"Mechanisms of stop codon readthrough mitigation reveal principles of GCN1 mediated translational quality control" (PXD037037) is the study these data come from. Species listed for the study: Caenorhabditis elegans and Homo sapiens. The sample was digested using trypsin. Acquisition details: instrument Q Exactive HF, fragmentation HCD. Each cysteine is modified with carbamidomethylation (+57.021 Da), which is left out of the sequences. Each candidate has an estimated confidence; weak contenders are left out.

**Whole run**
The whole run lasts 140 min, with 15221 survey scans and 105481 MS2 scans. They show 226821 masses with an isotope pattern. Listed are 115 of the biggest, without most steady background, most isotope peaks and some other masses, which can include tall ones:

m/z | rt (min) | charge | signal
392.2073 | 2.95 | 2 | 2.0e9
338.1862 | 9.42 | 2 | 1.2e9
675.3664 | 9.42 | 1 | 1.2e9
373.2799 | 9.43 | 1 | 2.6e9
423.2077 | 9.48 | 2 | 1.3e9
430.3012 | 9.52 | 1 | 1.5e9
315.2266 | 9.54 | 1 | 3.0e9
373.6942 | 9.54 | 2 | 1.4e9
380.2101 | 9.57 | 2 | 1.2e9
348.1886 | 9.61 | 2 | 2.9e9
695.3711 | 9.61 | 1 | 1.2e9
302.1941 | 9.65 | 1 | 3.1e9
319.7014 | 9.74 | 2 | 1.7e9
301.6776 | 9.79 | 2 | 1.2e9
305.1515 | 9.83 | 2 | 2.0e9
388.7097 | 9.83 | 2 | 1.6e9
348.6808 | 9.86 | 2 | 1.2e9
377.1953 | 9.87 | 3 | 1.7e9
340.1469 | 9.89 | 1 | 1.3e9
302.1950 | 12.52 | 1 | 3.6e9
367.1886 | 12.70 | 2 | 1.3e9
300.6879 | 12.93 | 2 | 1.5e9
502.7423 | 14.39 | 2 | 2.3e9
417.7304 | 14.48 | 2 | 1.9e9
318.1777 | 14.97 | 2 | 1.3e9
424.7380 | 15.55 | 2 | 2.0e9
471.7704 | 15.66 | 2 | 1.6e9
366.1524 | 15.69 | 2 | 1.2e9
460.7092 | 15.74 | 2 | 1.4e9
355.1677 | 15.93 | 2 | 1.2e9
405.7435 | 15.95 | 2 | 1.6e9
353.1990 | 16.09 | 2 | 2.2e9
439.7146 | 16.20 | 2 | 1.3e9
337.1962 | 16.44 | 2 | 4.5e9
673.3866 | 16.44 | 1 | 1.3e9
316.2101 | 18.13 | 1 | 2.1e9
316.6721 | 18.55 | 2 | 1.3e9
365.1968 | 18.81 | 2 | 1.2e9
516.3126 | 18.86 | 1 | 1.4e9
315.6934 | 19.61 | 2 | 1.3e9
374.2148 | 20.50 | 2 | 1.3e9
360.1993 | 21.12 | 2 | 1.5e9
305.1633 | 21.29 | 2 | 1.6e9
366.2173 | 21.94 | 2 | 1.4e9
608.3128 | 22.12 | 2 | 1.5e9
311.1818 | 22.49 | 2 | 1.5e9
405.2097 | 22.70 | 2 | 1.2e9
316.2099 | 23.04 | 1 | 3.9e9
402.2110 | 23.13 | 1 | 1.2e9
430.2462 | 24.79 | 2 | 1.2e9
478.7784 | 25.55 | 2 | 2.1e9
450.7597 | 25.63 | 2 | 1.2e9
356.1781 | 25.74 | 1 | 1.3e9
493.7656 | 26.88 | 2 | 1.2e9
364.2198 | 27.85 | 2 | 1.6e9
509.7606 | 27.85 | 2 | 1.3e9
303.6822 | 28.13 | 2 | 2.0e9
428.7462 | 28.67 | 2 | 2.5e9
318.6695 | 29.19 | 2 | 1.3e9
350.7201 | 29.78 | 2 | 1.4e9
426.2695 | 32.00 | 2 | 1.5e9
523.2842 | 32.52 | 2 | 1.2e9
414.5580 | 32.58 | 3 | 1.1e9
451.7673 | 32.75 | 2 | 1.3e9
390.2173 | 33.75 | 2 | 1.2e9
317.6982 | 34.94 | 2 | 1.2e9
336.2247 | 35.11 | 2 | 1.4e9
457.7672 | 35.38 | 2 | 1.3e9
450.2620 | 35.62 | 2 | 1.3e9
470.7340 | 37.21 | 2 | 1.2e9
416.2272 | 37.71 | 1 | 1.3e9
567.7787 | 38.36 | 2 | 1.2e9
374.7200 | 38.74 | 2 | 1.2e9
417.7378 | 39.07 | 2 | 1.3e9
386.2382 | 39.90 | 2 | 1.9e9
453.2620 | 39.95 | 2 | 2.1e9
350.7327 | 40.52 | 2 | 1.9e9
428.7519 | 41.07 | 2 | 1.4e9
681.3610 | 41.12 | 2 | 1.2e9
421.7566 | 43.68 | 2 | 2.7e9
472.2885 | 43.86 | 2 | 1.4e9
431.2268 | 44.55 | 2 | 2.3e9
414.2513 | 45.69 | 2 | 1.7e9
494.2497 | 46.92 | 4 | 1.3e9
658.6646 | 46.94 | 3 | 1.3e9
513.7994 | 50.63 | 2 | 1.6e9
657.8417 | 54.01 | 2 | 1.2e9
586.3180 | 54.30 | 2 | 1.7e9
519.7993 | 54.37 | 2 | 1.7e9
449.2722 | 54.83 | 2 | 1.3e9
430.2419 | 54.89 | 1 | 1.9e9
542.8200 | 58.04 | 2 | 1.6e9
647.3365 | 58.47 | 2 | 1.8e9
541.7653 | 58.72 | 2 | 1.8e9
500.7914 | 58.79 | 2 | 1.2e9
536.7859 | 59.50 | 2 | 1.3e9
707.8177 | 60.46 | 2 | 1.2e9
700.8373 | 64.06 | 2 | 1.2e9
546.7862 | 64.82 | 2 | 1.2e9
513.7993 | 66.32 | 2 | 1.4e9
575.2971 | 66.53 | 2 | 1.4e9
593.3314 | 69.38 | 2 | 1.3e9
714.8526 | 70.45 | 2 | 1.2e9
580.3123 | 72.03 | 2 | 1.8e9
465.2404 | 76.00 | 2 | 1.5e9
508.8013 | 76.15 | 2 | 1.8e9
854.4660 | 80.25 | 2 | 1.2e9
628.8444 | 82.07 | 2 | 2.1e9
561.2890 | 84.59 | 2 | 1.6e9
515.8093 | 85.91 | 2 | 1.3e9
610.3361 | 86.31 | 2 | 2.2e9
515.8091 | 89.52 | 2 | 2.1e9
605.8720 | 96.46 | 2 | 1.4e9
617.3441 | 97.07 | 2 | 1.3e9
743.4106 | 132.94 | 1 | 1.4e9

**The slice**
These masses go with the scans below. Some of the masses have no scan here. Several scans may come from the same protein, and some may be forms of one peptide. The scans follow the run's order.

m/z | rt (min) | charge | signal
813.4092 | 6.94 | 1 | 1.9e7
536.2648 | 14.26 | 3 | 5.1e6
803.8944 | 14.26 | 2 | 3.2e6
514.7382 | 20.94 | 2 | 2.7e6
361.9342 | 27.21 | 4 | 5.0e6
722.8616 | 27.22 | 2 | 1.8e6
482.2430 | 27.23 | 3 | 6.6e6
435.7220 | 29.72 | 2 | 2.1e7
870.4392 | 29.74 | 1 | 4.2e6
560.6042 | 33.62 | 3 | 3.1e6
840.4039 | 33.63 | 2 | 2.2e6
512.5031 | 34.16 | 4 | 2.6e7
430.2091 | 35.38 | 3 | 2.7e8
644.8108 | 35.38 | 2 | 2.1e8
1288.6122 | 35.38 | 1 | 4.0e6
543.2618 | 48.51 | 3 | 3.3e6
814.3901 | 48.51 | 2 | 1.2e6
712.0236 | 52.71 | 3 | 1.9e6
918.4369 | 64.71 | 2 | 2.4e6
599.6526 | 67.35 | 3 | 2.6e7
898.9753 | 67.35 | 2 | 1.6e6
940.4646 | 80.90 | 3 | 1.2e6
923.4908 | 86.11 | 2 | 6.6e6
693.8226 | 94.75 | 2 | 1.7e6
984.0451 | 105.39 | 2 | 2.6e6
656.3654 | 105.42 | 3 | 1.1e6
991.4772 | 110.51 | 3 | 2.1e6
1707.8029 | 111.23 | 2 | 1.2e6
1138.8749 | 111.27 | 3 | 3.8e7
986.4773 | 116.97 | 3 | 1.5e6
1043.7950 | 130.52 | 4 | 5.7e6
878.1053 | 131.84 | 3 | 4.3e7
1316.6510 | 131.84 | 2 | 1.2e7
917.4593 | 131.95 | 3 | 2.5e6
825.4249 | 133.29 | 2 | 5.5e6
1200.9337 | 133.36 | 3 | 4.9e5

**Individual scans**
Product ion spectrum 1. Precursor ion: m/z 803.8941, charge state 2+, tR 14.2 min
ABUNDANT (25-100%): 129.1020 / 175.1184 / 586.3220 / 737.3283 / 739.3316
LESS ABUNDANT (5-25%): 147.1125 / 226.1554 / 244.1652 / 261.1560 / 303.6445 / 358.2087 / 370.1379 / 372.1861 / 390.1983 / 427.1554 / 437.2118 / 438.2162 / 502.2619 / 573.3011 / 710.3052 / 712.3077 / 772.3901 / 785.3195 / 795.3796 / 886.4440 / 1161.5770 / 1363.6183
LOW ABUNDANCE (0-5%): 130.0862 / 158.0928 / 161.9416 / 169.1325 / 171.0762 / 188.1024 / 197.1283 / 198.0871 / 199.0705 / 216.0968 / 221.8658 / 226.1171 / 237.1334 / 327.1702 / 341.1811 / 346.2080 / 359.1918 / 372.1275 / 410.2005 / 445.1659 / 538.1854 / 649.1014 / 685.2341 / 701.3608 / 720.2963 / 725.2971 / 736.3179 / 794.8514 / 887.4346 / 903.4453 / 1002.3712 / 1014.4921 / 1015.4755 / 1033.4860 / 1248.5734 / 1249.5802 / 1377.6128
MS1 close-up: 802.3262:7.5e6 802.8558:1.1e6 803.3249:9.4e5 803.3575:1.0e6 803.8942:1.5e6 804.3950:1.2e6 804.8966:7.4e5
Best candidate: KTESFQNAQAGSNPK (near certain, 99%)
From: A-kinase anchor protein 1, mitochondrial (AKAP1, Q92667, Homo sapiens)
Annotated peaks: y1-H2O = 129.10; y1-NH3 = 130.09; y1 = 147.11; y2-H2O = 226.16; y2 = 244.17; b3-H2O = 341.18; y3 = 358.21; b3 = 359.19; y5 = 502.26; y6 = 573.30; y7 = 701.36; y8 = 772.39; precursor-NH3²⁺ = 795.38; y9 = 886.44; y10 = 1014.49; y11 = 1161.58; b12 = 1249.58; b13 = 1363.62
Another precursor seems to contribute: QSGDGQESTEPVENK, charge 2, m/z 802.85; its peaks: b2 = 216.10; y2 = 261.16; y3 = 390.20; b5 = 445.17; y5 = 586.32; y8 = 903.45

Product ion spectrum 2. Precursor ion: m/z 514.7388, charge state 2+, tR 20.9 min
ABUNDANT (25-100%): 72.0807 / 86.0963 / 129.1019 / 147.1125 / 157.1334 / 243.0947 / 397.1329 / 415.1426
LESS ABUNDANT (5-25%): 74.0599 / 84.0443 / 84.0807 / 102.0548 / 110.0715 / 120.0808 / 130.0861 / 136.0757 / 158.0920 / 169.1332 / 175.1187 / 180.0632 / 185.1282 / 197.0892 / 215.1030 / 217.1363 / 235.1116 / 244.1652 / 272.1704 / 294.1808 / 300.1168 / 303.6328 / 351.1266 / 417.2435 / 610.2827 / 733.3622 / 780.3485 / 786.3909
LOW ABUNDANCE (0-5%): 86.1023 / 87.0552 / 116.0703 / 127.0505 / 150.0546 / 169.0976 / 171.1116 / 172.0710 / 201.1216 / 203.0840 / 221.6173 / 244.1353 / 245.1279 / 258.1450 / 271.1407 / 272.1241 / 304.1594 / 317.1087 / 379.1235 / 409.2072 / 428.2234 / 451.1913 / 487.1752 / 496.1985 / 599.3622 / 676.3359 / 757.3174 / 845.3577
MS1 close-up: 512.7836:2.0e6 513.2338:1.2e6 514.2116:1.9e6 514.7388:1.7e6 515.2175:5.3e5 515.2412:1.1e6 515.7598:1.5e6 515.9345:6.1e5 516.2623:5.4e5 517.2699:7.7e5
Best candidate: LASM[+15.9949]SNDFK (near certain, 99%)
From: Syntaxin-5 (STX5, Q13190, Homo sapiens)
Annotated peaks: imm(K-NH3) = 84.08; imm(L/I) = 86.10; imm(N) = 87.06; imm(F) = 120.08; y1-H2O = 129.10; y1-NH3 = 130.09; y1 = 147.11; a2 = 157.13; b2 = 185.13; a3 = 244.17; y2 = 294.18; int SND = 317.11; y3 = 409.21; y5 = 610.28; y6 = 757.32; y7-CH4SO = 780.35

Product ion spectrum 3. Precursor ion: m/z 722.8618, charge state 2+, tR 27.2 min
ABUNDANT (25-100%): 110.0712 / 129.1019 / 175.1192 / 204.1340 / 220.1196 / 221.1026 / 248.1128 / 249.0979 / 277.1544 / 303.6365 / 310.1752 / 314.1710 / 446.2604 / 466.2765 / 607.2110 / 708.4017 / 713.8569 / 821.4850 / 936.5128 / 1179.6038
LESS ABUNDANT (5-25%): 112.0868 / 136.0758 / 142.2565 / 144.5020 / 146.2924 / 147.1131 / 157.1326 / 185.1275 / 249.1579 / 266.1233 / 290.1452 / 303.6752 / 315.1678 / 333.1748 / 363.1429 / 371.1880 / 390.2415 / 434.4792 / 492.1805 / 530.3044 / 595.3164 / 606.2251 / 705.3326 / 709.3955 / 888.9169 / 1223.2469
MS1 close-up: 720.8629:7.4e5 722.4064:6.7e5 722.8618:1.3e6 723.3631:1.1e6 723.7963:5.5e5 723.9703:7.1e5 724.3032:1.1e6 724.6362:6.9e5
Best candidate: QHNEDILEYKR (near certain, 99%)
From: NADH dehydrogenase [ubiquinone] 1 subunit C1, mitochondrial (NDUFC1, O43677, Homo sapiens)
Annotated peaks: imm(H) = 110.07; imm(R-NH3) = 112.09; imm(Y) = 136.08; y1 = 175.12; b2-H2O = 248.11; b2-NH3 = 249.10; b2 = 266.12; b3-NH3 = 363.14; y3 = 466.28; b4-NH3 = 492.18; y4 = 595.32; b5-H2O = 606.23; b5-NH3 = 607.21; y5 = 708.40; precursor-H2O²⁺ = 713.86; y6 = 821.49; y7 = 936.51; y9 = 1179.60

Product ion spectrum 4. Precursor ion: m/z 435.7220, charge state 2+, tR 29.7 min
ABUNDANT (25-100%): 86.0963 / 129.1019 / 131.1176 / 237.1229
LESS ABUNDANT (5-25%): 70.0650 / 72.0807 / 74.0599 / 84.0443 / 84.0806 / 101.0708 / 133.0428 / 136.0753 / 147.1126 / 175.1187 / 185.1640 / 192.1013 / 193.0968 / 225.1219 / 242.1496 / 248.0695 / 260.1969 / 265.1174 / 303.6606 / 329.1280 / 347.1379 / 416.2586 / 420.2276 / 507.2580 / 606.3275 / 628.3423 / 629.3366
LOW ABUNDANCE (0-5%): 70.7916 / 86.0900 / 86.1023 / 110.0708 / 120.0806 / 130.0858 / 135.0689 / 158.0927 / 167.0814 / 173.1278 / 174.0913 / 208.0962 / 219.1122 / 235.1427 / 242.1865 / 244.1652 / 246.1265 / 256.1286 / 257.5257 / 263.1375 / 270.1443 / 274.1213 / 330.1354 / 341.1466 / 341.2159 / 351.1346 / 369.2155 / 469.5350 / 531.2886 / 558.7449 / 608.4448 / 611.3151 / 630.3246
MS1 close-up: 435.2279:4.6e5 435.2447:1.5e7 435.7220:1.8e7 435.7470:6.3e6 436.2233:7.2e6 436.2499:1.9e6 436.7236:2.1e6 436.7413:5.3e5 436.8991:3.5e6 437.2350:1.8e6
Best candidate: TYVSCLK (near certain, 99%)
From: A-kinase anchor protein 1, mitochondrial (AKAP1, Q92667, Homo sapiens)
Annotated peaks: imm(V) = 72.08; a1 = 74.06; imm(K-NH3) = 84.08; imm(L/I) = 86.10; y1-H2O = 129.10; y1-NH3 = 130.09; imm(C(cam)) = 133.04; imm(Y) = 136.08; y1 = 147.11; int YV-CO = 235.14; a2 = 237.12; y2-H2O = 242.19; int CL-CO = 246.13; int SC = 248.07; y2 = 260.20; int YV = 263.14; b2 = 265.12; int CL = 274.12; int VSC-H2O = 329.13; int VSC = 347.14; y3 = 420.23; y4 = 507.26; y5 = 606.33

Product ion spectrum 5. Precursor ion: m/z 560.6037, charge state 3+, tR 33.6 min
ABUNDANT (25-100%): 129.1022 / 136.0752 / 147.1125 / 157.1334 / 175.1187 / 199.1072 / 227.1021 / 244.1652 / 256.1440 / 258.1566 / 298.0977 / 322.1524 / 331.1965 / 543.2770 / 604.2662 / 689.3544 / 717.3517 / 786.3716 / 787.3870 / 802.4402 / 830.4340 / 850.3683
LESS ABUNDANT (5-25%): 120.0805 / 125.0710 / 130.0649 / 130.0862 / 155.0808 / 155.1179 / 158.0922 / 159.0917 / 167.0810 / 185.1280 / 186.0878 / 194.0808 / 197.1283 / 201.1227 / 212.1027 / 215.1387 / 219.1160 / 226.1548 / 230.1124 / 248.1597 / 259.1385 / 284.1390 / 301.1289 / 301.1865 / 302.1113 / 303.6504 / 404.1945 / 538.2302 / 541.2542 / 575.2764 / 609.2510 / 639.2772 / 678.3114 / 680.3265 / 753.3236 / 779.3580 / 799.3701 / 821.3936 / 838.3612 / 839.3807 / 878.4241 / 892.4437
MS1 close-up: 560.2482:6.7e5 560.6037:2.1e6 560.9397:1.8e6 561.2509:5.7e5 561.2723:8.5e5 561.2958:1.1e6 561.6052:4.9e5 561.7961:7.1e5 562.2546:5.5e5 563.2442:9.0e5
Best candidate: RSESSGILPNTTDM[+15.9949]R (near certain, 99%)
From: A-kinase anchor protein 1, mitochondrial (AKAP1, Q92667, Homo sapiens)
Annotated peaks: y1-NH3 = 158.09; y1 = 175.12; y2-CH4SO = 258.16; y2 = 322.15; y4 = 538.23; y5-CH4SO = 575.28; b6 = 604.27; y5 = 639.28; a7 = 689.35; b7 = 717.35; y6 = 753.32; y7-CH4SO = 786.37; a8 = 802.44; b8 = 830.43; y7 = 850.37

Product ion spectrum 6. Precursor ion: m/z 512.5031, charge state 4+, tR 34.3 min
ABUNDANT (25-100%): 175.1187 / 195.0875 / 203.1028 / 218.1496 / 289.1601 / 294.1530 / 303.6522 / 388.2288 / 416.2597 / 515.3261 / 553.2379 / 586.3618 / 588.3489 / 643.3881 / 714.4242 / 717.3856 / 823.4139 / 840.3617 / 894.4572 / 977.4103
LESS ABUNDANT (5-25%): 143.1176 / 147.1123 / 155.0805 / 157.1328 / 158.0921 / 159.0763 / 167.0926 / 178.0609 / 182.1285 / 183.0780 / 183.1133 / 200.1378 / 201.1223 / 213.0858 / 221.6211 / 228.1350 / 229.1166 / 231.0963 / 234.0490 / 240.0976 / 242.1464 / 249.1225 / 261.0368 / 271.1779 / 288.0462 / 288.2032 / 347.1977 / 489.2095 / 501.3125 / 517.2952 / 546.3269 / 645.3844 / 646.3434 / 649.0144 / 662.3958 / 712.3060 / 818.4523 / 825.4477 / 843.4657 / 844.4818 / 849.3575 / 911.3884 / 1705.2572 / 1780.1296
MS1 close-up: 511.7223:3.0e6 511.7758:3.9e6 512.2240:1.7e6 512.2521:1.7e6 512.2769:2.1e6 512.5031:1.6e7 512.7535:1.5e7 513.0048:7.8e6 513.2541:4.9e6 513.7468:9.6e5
Best candidate: GHVSSHDEQQVEAGAVQLR (near certain, 99%)
From: A-kinase anchor protein 1, mitochondrial (AKAP1, Q92667, Homo sapiens)
Annotated peaks: y1-NH3 = 158.09; a2 = 167.09; y1 = 175.12; b2 = 195.09; int QV-CO = 200.14; int VE-CO = 201.12; int QV = 228.14; int VE = 229.12; y2-NH3 = 271.18; y2 = 288.20; b3 = 294.15; y3 = 416.26; b9²⁺ = 489.21; y4 = 515.33; b10²⁺ = 553.24; y5 = 586.36; y6 = 643.39; y7 = 714.42; y8-H2O = 825.45; y8 = 843.47; b8 = 849.36; b9 = 977.41

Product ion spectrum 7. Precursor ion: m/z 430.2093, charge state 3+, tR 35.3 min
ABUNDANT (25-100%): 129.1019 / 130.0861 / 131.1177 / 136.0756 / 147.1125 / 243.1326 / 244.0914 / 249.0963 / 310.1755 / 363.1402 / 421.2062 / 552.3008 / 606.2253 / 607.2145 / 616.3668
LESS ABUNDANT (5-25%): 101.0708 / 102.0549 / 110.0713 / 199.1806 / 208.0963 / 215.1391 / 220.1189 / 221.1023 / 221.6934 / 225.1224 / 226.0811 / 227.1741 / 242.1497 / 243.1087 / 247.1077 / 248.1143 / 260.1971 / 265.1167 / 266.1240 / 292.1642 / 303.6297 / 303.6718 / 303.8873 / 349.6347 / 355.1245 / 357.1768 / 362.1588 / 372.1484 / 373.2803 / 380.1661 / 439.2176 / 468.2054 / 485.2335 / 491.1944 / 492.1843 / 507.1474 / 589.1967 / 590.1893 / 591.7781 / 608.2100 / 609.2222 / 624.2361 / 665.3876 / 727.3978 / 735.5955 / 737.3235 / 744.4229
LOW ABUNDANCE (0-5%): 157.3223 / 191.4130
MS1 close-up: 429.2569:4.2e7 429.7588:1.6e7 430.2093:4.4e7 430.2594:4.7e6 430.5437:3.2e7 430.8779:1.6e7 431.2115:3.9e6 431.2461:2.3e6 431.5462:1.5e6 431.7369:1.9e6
Relative to scan 3, this peptide measures about 156.10 Da lighter. Recurring here: scan 3's b2. Shifted by that mass: that scan's y3 to 310.18 (y2 here), y4 to 439.22 (y3 here), y5 to 552.30 (y4 here), y6 to 665.39 (y5 here).
Best candidate: QHNEDILEYK (near certain, 99%)
From: NADH dehydrogenase [ubiquinone] 1 subunit C1, mitochondrial (NDUFC1, O43677, Homo sapiens)
Annotated peaks: a1 = 101.07; imm(E) = 102.05; imm(H) = 110.07; y1-H2O = 129.10; y1-NH3 = 130.09; imm(Y) = 136.08; y1 = 147.11; int IL-CO = 199.18; int LE-CO = 215.14; int LE-H2O = 225.12; int NE-H2O = 226.08; int IL = 227.17; int LE = 243.13; int NE = 244.09; b2-H2O = 248.11; b2-NH3 = 249.10; b2 = 266.12; y2-H2O = 292.16; y2 = 310.18; b3-H2O = 362.16; b3-NH3 = 363.14; b3 = 380.17; y3-H2O = 421.21; y3 = 439.22; b4-H2O = 491.19; b4-NH3 = 492.18; y4 = 552.30; b5-H2O = 606.23; b5-NH3 = 607.21; b5 = 624.24; y5 = 665.39; b6 = 737.32

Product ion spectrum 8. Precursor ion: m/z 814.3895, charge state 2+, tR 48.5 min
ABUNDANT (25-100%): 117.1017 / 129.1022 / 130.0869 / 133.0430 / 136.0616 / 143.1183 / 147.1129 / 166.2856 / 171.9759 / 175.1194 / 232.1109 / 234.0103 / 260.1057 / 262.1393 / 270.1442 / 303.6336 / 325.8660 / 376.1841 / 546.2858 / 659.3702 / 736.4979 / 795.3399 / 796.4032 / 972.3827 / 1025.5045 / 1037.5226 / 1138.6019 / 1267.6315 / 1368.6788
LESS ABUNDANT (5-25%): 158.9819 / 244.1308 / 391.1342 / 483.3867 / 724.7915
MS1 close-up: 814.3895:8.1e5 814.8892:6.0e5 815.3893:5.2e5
Best candidate: VCTELDNHLGINDK (near certain, 99%)
From: ATP-dependent RNA helicase DHX8 (DHX8, Q14562, Homo sapiens)
Annotated peaks: y1-H2O = 129.10; y1-NH3 = 130.09; imm(C(cam)) = 133.04; y1 = 147.11; a2 = 232.11; y2-H2O = 244.13; b2 = 260.11; y2 = 262.14; y3 = 376.18; y5 = 546.29; y6 = 659.37; y9 = 1025.50; y10 = 1138.60; y11 = 1267.63; y12 = 1368.68

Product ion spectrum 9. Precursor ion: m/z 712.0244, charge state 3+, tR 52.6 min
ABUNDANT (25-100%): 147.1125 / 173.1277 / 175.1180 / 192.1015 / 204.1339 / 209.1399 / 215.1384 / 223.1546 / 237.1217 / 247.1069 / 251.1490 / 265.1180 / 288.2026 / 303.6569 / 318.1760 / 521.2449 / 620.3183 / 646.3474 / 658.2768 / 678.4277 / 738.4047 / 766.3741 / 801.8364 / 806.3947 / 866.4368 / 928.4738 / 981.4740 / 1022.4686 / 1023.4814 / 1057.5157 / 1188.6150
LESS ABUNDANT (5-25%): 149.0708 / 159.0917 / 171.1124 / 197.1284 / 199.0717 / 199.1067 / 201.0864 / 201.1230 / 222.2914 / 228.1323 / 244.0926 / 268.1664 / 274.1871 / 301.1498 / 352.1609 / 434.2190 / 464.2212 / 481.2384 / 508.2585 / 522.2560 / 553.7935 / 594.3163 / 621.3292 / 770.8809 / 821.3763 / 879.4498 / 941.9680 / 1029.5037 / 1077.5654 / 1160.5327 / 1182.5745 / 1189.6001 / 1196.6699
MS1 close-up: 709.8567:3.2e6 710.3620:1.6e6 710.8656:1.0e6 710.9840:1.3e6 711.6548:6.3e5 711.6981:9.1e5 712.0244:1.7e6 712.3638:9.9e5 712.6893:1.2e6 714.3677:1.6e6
Best candidate: HVDRPPPEEPTIGDIYNGK (near certain, 99%)
From: ATP-dependent RNA helicase DHX8 (DHX8, Q14562, Homo sapiens)
Annotated peaks: y1 = 147.11; y2 = 204.13; a2 = 209.14; y3-NH3 = 301.15; y3 = 318.18; b3 = 352.16; y4-NH3 = 464.22; y4 = 481.24; b4 = 508.26; y5 = 594.32; y7 = 766.37; b14²⁺ = 770.88; y8 = 879.45; b8 = 928.47; a9 = 1029.50; b9 = 1057.52; y10 = 1077.57

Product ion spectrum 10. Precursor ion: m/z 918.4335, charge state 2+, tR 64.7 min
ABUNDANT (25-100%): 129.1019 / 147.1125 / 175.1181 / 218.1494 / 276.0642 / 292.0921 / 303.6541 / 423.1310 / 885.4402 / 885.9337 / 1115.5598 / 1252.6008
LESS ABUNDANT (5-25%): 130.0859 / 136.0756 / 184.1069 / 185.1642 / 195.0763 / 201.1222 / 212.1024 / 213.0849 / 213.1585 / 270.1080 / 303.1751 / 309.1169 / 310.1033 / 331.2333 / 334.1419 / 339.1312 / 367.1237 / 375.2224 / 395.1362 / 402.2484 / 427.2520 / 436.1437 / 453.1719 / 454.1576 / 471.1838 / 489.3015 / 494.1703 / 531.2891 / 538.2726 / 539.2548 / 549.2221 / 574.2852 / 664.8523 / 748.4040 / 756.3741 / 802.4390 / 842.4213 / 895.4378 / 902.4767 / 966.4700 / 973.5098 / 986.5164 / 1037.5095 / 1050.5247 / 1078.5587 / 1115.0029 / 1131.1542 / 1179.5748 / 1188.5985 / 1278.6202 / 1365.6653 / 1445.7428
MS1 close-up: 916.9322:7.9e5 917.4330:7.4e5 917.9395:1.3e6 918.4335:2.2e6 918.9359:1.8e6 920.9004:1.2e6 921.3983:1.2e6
Best candidate: NPDGSLSQAAM[+15.9949]MQSALAK (very likely, 95%) / NPDGSLSQAAMM[+15.9949]QSALAK (long shot, 5%)
The peaks do not settle the modification site.
From: ATP-dependent RNA helicase DHX8 (DHX8, Q14562, Homo sapiens)
Annotated peaks (best match): y1-H2O = 129.10; y1-NH3 = 130.09; y1 = 147.11; a2 = 184.11; b2-NH3 = 195.08; y2-NH3 = 201.12; b2 = 212.10; y2 = 218.15; int PDG = 270.11; b3-H2O = 309.12; b3-NH3 = 310.10; y3 = 331.23; b4-NH3 = 367.12; b5-H2O = 453.17; b5-NH3 = 454.16; b5 = 471.18; y5 = 489.30; int M[+15.9949]MQS = 494.17; y11-H2O²⁺ = 574.29; y7 = 748.40; y8 = 895.44; y9-CH4SO = 902.48; y9 = 966.47; y10-CH4SO = 973.51; y10 = 1037.51; y12-CH4SO = 1188.60; y12 = 1252.60; y15-CH4SO = 1445.74

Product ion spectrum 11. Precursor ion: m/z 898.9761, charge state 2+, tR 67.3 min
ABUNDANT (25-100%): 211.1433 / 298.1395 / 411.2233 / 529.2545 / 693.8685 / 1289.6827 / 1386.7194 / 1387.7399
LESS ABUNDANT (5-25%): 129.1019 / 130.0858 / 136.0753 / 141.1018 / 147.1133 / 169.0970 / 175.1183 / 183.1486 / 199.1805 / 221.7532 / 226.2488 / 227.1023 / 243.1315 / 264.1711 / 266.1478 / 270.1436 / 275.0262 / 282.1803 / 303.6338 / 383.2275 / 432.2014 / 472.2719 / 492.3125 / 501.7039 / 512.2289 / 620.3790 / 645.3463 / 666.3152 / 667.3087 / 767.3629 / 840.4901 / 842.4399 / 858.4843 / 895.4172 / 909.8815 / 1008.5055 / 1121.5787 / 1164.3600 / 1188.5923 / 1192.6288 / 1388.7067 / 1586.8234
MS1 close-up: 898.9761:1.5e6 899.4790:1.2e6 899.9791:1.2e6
Best candidate: LPAEPPALLQTHPPCR (near certain, 99%)
From: A-kinase anchor protein 1, mitochondrial (AKAP1, Q92667, Homo sapiens)
Annotated peaks: int PA-CO = 141.10; int PA = 169.10; y1 = 175.12; a2 = 183.15; b2 = 211.14; int EP = 227.10; b3-H2O = 264.17; int PPA = 266.15; b3 = 282.18; int PAE = 298.14; a4 = 383.23; b4 = 411.22; y3 = 432.20; y4-NH3 = 512.23; y4 = 529.25; int PPALLQ = 620.38; y11²⁺ = 645.35; y5 = 666.32; y12²⁺ = 693.87; y6 = 767.36; y15²⁺ = 842.44; y7 = 895.42; y8 = 1008.51; y9 = 1121.58; y10 = 1192.63; y11 = 1289.68; y12 = 1386.72; y14 = 1586.82

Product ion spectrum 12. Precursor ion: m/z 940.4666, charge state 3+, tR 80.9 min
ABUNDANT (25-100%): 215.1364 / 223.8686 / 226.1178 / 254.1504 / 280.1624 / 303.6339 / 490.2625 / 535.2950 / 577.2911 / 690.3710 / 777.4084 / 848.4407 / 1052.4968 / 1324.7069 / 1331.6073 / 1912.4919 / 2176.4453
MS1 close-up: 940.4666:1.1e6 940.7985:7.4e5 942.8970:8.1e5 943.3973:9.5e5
Best candidate: GGVGSVALVNHVYAVGGNDGM[+15.9949]ASLSSVER picked at isotope +1 (very likely, 90%)
From: Kelch-like protein 8 (KLHL8, Q9P2G9, Homo sapiens)
Annotated peaks: y4 = 490.26; y5 = 577.29; y6 = 690.37; y7 = 777.41; y8 = 848.44; y10 = 1052.50; b14 = 1324.71; y14-CH4SO = 1331.61

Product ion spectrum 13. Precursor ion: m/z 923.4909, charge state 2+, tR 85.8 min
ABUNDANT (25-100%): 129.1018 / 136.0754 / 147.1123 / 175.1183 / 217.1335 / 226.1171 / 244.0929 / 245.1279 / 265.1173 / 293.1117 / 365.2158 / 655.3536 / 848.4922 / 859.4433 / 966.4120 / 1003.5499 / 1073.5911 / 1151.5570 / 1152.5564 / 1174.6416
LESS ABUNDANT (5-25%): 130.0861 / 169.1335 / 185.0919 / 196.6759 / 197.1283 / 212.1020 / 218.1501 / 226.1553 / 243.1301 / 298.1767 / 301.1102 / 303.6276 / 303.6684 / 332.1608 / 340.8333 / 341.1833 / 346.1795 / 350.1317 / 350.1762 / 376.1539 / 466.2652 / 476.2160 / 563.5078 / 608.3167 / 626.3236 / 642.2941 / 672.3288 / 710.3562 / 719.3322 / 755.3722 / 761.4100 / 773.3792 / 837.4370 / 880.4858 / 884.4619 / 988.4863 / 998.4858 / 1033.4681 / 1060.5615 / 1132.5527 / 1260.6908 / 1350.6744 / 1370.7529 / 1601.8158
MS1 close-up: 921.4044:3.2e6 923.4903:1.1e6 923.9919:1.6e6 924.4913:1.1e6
Best candidate: FPSSGPVTPQPTALTFAK (near certain, 99%)
From: Lipid droplet-regulating VLDL assembly factor AUP1 (AUP1, Q9Y679, Homo sapiens)
Annotated peaks: y1-H2O = 129.10; y1-NH3 = 130.09; y1 = 147.11; a2 = 217.13; y2 = 218.15; b2 = 245.13; int PVT = 298.18; b3 = 332.16; int SGPV = 341.18; y3 = 365.22; y4 = 466.27; b5 = 476.22; b7 = 672.33; b8-H2O = 755.37; b8 = 773.38; y8 = 848.49; b10 = 998.49; y10 = 1073.59; y11 = 1174.64; y13 = 1370.75

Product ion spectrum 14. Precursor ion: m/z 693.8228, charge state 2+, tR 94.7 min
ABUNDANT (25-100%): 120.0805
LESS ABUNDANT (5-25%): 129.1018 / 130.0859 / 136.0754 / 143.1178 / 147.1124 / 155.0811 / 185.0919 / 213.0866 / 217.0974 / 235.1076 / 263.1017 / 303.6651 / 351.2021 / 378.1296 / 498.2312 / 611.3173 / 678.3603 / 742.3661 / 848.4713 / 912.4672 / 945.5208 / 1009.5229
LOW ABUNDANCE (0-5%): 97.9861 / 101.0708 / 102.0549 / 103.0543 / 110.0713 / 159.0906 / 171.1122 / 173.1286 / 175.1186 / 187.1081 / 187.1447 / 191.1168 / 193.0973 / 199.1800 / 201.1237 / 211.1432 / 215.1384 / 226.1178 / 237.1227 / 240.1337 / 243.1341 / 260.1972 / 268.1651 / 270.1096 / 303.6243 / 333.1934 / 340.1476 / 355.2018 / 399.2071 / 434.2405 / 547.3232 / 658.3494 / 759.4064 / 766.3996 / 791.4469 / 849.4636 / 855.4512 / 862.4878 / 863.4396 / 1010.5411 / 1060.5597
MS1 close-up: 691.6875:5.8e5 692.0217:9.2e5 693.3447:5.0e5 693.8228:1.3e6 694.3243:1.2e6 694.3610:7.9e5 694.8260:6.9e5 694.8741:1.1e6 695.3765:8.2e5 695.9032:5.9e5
Best candidate: FDDPGLMLM[+15.9949]GFK (near certain, 99%)
From: X-ray repair cross-complementing protein 6 (XRCC6, P12956, Homo sapiens)
Annotated peaks: imm(F) = 120.08; y1-H2O = 129.10; y1-NH3 = 130.09; int GL-CO = 143.12; y1 = 147.11; int PG = 155.08; int GL = 171.11; int DP-CO = 185.09; int DP = 213.09; a2 = 235.11; b2 = 263.10; int PGL = 268.17; int DPG = 270.11; y3-H2O = 333.19; y3 = 351.20; b3 = 378.13; int PGLM = 399.21; y4-CH4SO = 434.24; y4 = 498.23; y5-CH4SO = 547.32; y5 = 611.32; y6-CH4SO = 678.36; y6 = 742.37; y7-CH4SO = 791.45; y8-CH4SO = 848.47; y7 = 855.45; y8 = 912.47; y9-CH4SO = 945.52; y9 = 1009.52

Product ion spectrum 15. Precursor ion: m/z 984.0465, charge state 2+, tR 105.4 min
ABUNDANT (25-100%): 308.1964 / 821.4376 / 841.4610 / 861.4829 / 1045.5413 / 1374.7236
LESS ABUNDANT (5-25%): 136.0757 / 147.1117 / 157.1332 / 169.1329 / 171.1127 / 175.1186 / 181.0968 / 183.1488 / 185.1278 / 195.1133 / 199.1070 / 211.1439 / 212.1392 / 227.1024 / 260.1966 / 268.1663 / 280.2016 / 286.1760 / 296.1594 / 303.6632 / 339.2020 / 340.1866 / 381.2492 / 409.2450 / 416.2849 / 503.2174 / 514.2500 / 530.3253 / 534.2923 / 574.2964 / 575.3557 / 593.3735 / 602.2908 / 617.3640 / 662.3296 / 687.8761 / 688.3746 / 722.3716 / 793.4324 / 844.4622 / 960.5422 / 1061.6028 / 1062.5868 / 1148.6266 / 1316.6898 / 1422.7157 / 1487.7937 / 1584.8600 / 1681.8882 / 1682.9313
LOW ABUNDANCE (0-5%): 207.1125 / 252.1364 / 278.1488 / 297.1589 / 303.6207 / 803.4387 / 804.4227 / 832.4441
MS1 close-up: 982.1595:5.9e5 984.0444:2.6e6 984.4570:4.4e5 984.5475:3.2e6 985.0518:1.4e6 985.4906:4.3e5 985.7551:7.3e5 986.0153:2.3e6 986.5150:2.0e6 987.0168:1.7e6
Best candidate: AITPPLPESTVPFSNGVLK (near certain, 99%)
From: A-kinase anchor protein 1, mitochondrial (AKAP1, Q92667, Homo sapiens)
Annotated peaks: y1 = 147.11; a2 = 157.13; int TP-CO = 171.11; int TP-H2O = 181.10; int PL-CO = 183.15; b2 = 185.13; int PP = 195.11; int TP = 199.11; int PL = 211.14; int PE = 227.10; y2 = 260.20; b3-H2O = 268.17; int TPP-H2O = 278.15; b3 = 286.18; int TPP = 296.16; int PPL = 308.20; int LPE = 340.19; int ITPP = 409.25; y4 = 416.28; int PESTV = 514.25; y5 = 530.33; int PPLPE = 534.29; b6-H2O = 575.36; b6 = 593.37; int PFSNGV = 602.29; y6 = 617.36; y13²⁺ = 687.88; y13²⁺ iso1 = 688.37; y16-H2O²⁺ = 832.44; y16²⁺ = 841.46; y8-NH3 = 844.46; y8 = 861.48; y9 = 960.54; y10 = 1061.60; y11 = 1148.63; y13 = 1374.72; y14 = 1487.79; y15 = 1584.86; y16 = 1681.89

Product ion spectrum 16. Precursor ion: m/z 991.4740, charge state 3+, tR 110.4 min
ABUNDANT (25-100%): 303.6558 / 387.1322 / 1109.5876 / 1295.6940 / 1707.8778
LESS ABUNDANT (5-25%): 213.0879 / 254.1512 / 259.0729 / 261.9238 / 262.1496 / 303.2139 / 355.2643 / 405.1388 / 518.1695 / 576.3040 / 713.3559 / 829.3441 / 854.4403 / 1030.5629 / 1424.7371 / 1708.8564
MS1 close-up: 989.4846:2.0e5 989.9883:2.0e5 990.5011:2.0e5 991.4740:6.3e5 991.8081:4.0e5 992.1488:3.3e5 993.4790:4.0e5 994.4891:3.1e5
Best candidate: EM[+15.9949]QMIDLQTGTPWESVTFTALGTDRK picked at isotope +1 (very likely, 85%) / something unlisted (long shot, 15%)
From: Mitochondrial chaperone BCS1 (BCS1L, Q9Y276, Homo sapiens)
Annotated peaks: b2-CH4SO = 213.09; b2-H2O = 259.07; y2 = 303.21; b3-H2O = 387.13; b3 = 405.14; b4-H2O = 518.17; y5 = 576.30; y15²⁺ = 854.44; y10 = 1109.59; y12 = 1295.69; y13 = 1424.74; y15 = 1707.88

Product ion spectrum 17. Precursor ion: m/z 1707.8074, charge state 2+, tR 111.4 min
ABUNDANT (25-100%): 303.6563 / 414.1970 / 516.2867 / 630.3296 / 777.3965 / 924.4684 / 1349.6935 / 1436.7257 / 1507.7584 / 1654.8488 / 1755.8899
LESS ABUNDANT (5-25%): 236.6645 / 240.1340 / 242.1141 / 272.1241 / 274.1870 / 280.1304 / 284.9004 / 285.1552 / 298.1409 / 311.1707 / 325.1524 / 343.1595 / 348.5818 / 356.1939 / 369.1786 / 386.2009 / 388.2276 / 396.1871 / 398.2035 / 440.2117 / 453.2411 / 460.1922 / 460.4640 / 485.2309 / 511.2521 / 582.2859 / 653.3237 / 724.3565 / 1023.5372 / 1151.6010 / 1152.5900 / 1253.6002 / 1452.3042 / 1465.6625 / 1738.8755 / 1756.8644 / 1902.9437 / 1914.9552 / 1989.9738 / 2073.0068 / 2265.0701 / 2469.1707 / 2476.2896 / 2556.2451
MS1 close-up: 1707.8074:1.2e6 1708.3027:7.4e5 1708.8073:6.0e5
Best candidate: AEAAAAPAAASGPNQM[+15.9949]SFTFASPTQVFFNGANVR (near certain, 99%)
From: ATP synthase F(1) complex subunit delta, mitochondrial (ATP5F1D, P30049, Homo sapiens)
Annotated peaks: int AAP = 240.13; int SGP = 242.11; b3 = 272.12; y2 = 274.19; int ANV = 285.16; int AAAP = 311.17; b4-H2O = 325.15; b4 = 343.16; a5 = 386.20; y3 = 388.23; b5-H2O = 396.19; int PAAAS = 398.20; b5 = 414.20; b6 = 485.23; y5 = 516.29; b7 = 582.29; y6 = 630.33; b8 = 653.32; b9 = 724.36; y7 = 777.40; y8 = 924.47; y9 = 1023.54; y10 = 1151.60; y12 = 1349.69; y13 = 1436.73; y14 = 1507.76; y16 = 1755.89; y17 = 1902.94; y18 = 1989.97; y19-CH4SO = 2073.01; y20 = 2265.07

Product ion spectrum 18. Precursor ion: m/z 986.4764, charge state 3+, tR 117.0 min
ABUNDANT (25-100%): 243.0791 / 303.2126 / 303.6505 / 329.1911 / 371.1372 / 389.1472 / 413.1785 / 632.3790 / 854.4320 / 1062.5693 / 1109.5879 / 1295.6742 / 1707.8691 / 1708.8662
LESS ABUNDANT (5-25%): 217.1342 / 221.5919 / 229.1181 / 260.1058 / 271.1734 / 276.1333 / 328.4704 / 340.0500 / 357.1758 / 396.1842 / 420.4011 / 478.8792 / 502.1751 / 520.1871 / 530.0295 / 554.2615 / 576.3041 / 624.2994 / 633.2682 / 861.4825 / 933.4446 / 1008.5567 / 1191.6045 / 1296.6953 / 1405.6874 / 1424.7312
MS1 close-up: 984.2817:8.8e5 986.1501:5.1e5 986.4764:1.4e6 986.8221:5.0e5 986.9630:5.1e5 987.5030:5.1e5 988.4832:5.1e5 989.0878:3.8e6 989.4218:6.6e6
Best candidate: EMQMIDLQTGTPWESVTFTALGTDRK picked at isotope +2 (very likely, 85%) / something unlisted (long shot, 15%)
From: Mitochondrial chaperone BCS1 (BCS1L, Q9Y276, Homo sapiens)
Annotated peaks: int ID = 229.12; b2-H2O = 243.08; int MQ = 260.11; y2 = 303.21; int DLQ = 357.18; b3-H2O = 371.14; b3 = 389.15; int PWE = 413.18; b4-H2O = 502.18; b4 = 520.19; y5 = 576.30; b5 = 633.27; y15²⁺ = 854.43; y8 = 861.48; y9 = 1008.56; y10 = 1109.59; y12 = 1295.67; y13 = 1424.73; y15 = 1707.87; y15 iso1 = 1708.87

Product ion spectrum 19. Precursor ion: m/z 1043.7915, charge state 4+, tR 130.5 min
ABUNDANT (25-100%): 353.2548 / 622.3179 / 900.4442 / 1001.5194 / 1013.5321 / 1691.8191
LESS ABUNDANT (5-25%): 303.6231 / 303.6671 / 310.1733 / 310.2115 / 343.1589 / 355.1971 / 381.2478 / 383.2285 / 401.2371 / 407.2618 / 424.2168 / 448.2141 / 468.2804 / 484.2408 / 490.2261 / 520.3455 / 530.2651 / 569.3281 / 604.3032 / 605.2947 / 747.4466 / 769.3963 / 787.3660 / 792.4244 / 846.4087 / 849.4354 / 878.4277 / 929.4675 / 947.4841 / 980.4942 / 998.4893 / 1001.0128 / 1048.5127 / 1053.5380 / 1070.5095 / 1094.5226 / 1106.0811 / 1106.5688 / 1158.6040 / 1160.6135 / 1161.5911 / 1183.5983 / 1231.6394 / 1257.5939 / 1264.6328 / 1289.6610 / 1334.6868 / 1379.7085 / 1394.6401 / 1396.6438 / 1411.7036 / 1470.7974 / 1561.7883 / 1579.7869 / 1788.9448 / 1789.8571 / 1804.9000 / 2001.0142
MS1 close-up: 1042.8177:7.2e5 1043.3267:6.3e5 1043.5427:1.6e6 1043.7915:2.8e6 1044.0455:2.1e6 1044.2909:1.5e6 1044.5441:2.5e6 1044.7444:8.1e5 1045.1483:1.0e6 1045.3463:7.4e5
Best candidate: LPGISETAMIFAGVDVTKEPIPVIPTVHYNM[+15.9949]GGVPTNYK (very likely, 90%)
From: Succinate dehydrogenase [ubiquinone] flavoprotein subunit, mitochondrial (sdha-1, Q09508, Caenorhabditis elegans)
Annotated peaks: y2 = 310.17; int IPV = 310.21; int AGVD = 343.16; a4 = 353.25; int KEP = 355.20; b4 = 381.25; int PIPV = 407.26; y3 = 424.22; b5 = 468.28; int PGISE = 484.24; int PIPVI = 520.35; y5-H2O = 604.30; y5-NH3 = 605.29; y5 = 622.32; b8 = 769.40; b9 = 900.44; b19²⁺ = 980.49; b10 = 1013.53; b11 = 1160.61; b12 = 1231.64; y35³⁺ = 1264.63; y12 = 1396.64; y16-NH3 = 1789.86

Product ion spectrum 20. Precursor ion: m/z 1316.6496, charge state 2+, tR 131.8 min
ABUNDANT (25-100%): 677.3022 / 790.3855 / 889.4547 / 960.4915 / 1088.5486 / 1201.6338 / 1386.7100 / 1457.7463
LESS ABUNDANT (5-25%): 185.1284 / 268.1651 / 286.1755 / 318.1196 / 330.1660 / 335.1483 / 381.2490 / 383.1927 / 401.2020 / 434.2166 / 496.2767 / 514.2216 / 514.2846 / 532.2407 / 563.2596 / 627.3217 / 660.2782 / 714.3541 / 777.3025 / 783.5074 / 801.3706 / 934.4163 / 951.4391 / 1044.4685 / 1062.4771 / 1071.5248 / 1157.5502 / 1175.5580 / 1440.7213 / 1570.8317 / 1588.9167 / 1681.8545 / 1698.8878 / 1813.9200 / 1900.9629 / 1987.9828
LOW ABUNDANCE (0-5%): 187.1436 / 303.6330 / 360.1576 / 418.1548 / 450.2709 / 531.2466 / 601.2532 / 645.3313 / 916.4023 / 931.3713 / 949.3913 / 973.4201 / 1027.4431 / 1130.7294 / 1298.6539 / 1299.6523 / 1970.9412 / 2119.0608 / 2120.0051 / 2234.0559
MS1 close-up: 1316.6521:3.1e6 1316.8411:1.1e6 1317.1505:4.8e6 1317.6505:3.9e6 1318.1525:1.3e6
Best candidate: IATLDMSSDQIAANLQAVINEVCR (near certain, 99%)
From: Large ribosomal subunit protein uL1m (MRPL1, Q9BYD6, Homo sapiens)
Annotated peaks: b2 = 185.13; b3-H2O = 268.17; b3 = 286.18; y2-NH3 = 318.12; int TLD = 330.17; y2 = 335.15; int LDM = 360.16; b4-H2O = 381.25; int ATLD = 401.20; int SSDQ = 418.15; y3 = 434.22; b5-H2O = 496.28; b5 = 514.28; y4 = 563.26; b6-H2O = 627.32; b6 = 645.33; y5-NH3 = 660.28; y5 = 677.30; b7-H2O = 714.35; y6 = 790.39; y7 = 889.45; b9-H2O = 916.40; b9 = 934.42; y8 = 960.49; b10-H2O = 1044.47; b10 = 1062.48; y9-NH3 = 1071.52; y9 = 1088.55; b11-H2O = 1157.55; b11 = 1175.56; y10 = 1201.63; y11-NH3 = 1298.65; y11-NH3 iso1 = 1299.65; y12 = 1386.71; y13-NH3 = 1440.72; y13 = 1457.75; y14 = 1570.83; y15-NH3 = 1681.85; y15 = 1698.89; y16 = 1813.92; y17 = 1900.96; y18-NH3 = 1970.94; y18 = 1987.98; y20 = 2234.06

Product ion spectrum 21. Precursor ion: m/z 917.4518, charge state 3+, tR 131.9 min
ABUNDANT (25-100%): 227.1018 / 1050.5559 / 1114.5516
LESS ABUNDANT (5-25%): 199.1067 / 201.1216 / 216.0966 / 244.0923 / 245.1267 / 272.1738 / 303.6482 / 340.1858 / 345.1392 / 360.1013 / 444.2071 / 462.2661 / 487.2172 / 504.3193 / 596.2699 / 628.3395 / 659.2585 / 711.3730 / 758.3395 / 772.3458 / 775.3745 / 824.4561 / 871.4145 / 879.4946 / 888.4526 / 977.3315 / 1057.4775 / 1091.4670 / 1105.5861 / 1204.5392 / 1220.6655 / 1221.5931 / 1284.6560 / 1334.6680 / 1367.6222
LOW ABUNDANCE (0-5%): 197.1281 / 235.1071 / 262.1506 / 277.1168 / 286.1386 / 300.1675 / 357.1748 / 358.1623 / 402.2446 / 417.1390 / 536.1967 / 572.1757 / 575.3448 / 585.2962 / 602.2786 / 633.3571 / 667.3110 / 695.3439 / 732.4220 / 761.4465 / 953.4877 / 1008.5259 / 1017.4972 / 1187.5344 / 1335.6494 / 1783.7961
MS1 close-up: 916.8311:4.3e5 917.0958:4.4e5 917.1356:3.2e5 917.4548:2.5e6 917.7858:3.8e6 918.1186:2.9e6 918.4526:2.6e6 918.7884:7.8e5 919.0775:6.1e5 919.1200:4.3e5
Best candidate: IWDDEIVADFYVAVPEIM[+15.9949]PELNR (near certain, 99%)
From: Large ribosomal subunit protein uL1m (MRPL1, Q9BYD6, Homo sapiens)
Annotated peaks: a2 = 272.17; int VAD = 286.14; b2 = 300.17; int PEI = 340.19; int ELN = 357.17; int DDE = 360.10; y3 = 402.24; int WDD = 417.14; int PEIM[+15.9949] = 487.22; y5 = 628.34; b5 = 659.26; y6-CH4SO = 711.37; y6-NH3 = 758.34; b6 = 772.35; y6 = 775.37; y7-CH4SO = 824.46; b7 = 871.41; y7 = 888.45; y8 = 1017.50; y9-CH4SO = 1050.56; b9 = 1057.48; y9 = 1114.55; b10 = 1204.54; y11 = 1284.66; b11 = 1367.62

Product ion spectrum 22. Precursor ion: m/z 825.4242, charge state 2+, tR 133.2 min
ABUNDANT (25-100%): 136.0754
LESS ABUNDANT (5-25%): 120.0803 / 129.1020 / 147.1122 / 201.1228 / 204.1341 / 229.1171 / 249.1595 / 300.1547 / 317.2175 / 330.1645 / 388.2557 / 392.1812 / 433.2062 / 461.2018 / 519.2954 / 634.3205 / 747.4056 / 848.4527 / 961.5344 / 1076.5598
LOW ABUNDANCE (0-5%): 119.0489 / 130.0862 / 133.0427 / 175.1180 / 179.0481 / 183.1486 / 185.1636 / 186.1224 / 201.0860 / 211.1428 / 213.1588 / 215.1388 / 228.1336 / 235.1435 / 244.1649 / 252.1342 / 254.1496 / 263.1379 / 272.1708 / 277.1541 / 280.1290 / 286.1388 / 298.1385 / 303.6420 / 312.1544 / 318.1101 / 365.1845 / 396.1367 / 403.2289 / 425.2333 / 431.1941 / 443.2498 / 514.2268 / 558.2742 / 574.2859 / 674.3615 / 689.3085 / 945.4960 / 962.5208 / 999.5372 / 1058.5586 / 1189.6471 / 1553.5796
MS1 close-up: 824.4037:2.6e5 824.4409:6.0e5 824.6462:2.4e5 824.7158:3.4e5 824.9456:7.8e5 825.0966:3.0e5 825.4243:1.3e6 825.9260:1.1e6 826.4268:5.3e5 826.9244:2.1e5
Best candidate: [-17.0265]-QSVYLDLTLDMALGK (near certain, 99%)
From: Large ribosomal subunit protein uL1m (MRPL1, Q9BYD6, Homo sapiens)
Annotated peaks: y1-H2O = 129.10; y1-NH3 = 130.09; imm(Y) = 136.08; y1 = 147.11; y2-H2O = 186.12; int LD-CO = 201.12; y2 = 204.13; int LT = 215.14; int LD = 229.12; int VY-CO = 235.14; int YL-CO = 249.16; int VY = 263.14; int YL = 277.15; b3-H2O = 280.13; b3 = 298.14; int DLT-H2O = 312.15; y3 = 317.22; int DMA = 318.11; int DLT = 330.16; y4 = 388.26; int YLD = 392.18; int LDMA = 431.19; a4 = 433.21; int LDLT = 443.25; b4 = 461.20; y5 = 519.30; b5 = 574.29; y6 = 634.32; b6 = 689.31; y7 = 747.41; y8 = 848.45; y9 = 961.53; y10-H2O = 1058.56; y10 = 1076.56; y11 = 1189.65

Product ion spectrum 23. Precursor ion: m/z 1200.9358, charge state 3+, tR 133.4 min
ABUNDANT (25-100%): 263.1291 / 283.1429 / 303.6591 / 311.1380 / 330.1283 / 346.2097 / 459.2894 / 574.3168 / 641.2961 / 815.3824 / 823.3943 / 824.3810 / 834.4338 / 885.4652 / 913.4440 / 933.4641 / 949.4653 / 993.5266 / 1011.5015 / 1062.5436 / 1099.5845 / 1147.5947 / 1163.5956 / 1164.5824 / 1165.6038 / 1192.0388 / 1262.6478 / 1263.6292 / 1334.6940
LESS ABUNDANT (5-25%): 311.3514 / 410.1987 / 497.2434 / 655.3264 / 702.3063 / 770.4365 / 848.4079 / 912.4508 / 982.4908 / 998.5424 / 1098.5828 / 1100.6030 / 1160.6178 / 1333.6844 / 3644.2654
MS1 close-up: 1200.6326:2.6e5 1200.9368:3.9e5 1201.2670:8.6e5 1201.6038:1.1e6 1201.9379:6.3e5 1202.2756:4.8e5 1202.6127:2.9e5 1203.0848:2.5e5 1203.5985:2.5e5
Best candidate: YFVSSGSIAVNADSSVQLLAEEAVTLDM[+15.9949]LDLGAAK (very likely, 90%)
From: ATP synthase F(1) complex subunit delta, mitochondrial (ATP5F1D, P30049, Homo sapiens)
Annotated peaks: a2 = 283.14; b2 = 311.14; int AEE = 330.13; y4 = 346.21; y5 = 459.29; b4 = 497.24; y6 = 574.32; b6 = 641.30; y8-CH4SO = 770.44; b8-H2O = 823.39; y8 = 834.43; y9-CH4SO = 885.47; b9 = 912.45; y9 = 949.47; y10-CH4SO = 998.54; b10 = 1011.50; y10 = 1062.54; y11 = 1163.60; y12 = 1262.65; y13 = 1333.68; y13 iso1 = 1334.69

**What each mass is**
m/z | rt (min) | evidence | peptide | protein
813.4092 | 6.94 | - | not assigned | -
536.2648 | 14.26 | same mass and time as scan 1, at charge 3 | KTESFQNAQAGSNPK | AKAP1
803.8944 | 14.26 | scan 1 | KTESFQNAQAGSNPK | AKAP1
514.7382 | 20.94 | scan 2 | LASM[+15.9949]SNDFK | STX5
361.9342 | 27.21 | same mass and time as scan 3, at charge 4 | QHNEDILEYKR | NDUFC1
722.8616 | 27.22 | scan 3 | QHNEDILEYKR | NDUFC1
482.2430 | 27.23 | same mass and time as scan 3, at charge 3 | QHNEDILEYKR | NDUFC1
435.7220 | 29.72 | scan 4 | TYVSCLK | AKAP1
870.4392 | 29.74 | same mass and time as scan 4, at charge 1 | TYVSCLK | AKAP1
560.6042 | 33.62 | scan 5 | RSESSGILPNTTDM[+15.9949]R | AKAP1
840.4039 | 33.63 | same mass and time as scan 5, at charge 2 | RSESSGILPNTTDM[+15.9949]R | AKAP1
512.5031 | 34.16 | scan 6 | GHVSSHDEQQVEAGAVQLR | AKAP1
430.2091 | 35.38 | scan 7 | QHNEDILEYK | NDUFC1
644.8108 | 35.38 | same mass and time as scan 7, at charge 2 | QHNEDILEYK | NDUFC1
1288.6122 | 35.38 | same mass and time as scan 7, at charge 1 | QHNEDILEYK | NDUFC1
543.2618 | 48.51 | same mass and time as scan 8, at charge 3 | VCTELDNHLGINDK | DHX8
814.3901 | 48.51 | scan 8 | VCTELDNHLGINDK | DHX8
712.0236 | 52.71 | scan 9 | HVDRPPPEEPTIGDIYNGK | DHX8
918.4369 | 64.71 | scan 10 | NPDGSLSQAAM[+15.9949]MQSALAK (site uncertain) | DHX8
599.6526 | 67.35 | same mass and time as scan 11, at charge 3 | LPAEPPALLQTHPPCR | AKAP1
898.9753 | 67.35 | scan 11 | LPAEPPALLQTHPPCR | AKAP1
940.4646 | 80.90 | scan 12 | GGVGSVALVNHVYAVGGNDGM[+15.9949]ASLSSVER picked at isotope +1 | KLHL8
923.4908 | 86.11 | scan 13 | FPSSGPVTPQPTALTFAK | AUP1
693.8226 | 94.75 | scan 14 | FDDPGLMLM[+15.9949]GFK | XRCC6
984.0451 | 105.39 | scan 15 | AITPPLPESTVPFSNGVLK | AKAP1
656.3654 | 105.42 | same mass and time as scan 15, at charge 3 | AITPPLPESTVPFSNGVLK | AKAP1
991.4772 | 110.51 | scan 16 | EM[+15.9949]QMIDLQTGTPWESVTFTALGTDRK picked at isotope +1 | BCS1L
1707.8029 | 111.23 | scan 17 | AEAAAAPAAASGPNQM[+15.9949]SFTFASPTQVFFNGANVR | ATP5F1D
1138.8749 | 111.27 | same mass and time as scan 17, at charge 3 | AEAAAAPAAASGPNQM[+15.9949]SFTFASPTQVFFNGANVR | ATP5F1D
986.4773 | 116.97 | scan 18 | EMQMIDLQTGTPWESVTFTALGTDRK picked at isotope +2 | BCS1L
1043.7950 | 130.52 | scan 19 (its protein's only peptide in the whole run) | LPGISETAMIFAGVDVTKEPIPVIPTVHYNM[+15.9949]GGVPTNYK | sdha-1 (rests on one peptide)
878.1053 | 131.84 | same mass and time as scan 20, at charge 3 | IATLDMSSDQIAANLQAVINEVCR | MRPL1
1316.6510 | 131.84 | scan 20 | IATLDMSSDQIAANLQAVINEVCR | MRPL1
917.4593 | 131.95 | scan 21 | IWDDEIVADFYVAVPEIM[+15.9949]PELNR | MRPL1
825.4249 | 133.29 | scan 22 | [-17.0265]-QSVYLDLTLDMALGK | MRPL1
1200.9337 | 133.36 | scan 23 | YFVSSGSIAVNADSSVQLLAEEAVTLDM[+15.9949]LDLGAAK | ATP5F1D

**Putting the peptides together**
- Scans 1, 4, 5, 6, 11 and 15: 6 peptides of A-kinase anchor protein 1, mitochondrial (AKAP1, Q92667, Homo sapiens). These scans cover residues 31-49, 88-118, 434-440, 531-549 and 589-603 of its 903 residues.
- Scans 3 and 7: 2 peptides of NADH dehydrogenase [ubiquinone] 1 subunit C1, mitochondrial (NDUFC1, O43677, Homo sapiens). These scans cover residues 61-71 of its 76 residues.
- Scans 8, 9 and 10: 3 peptides of ATP-dependent RNA helicase DHX8 (DHX8, Q14562, Homo sapiens). These scans cover residues 34-47, 253-271 and 467-484 of its 1220 residues.
- Scans 17 and 23: 2 peptides of ATP synthase F(1) complex subunit delta, mitochondrial (ATP5F1D, P30049, Homo sapiens). These scans cover residues 23-56 and 97-131 of its 168 residues.
- Scans 20, 21 and 22: 3 peptides of Large ribosomal subunit protein uL1m (MRPL1, Q9BYD6, Homo sapiens). These scans cover residues 119-133, 187-209 and 257-280 of its 325 residues.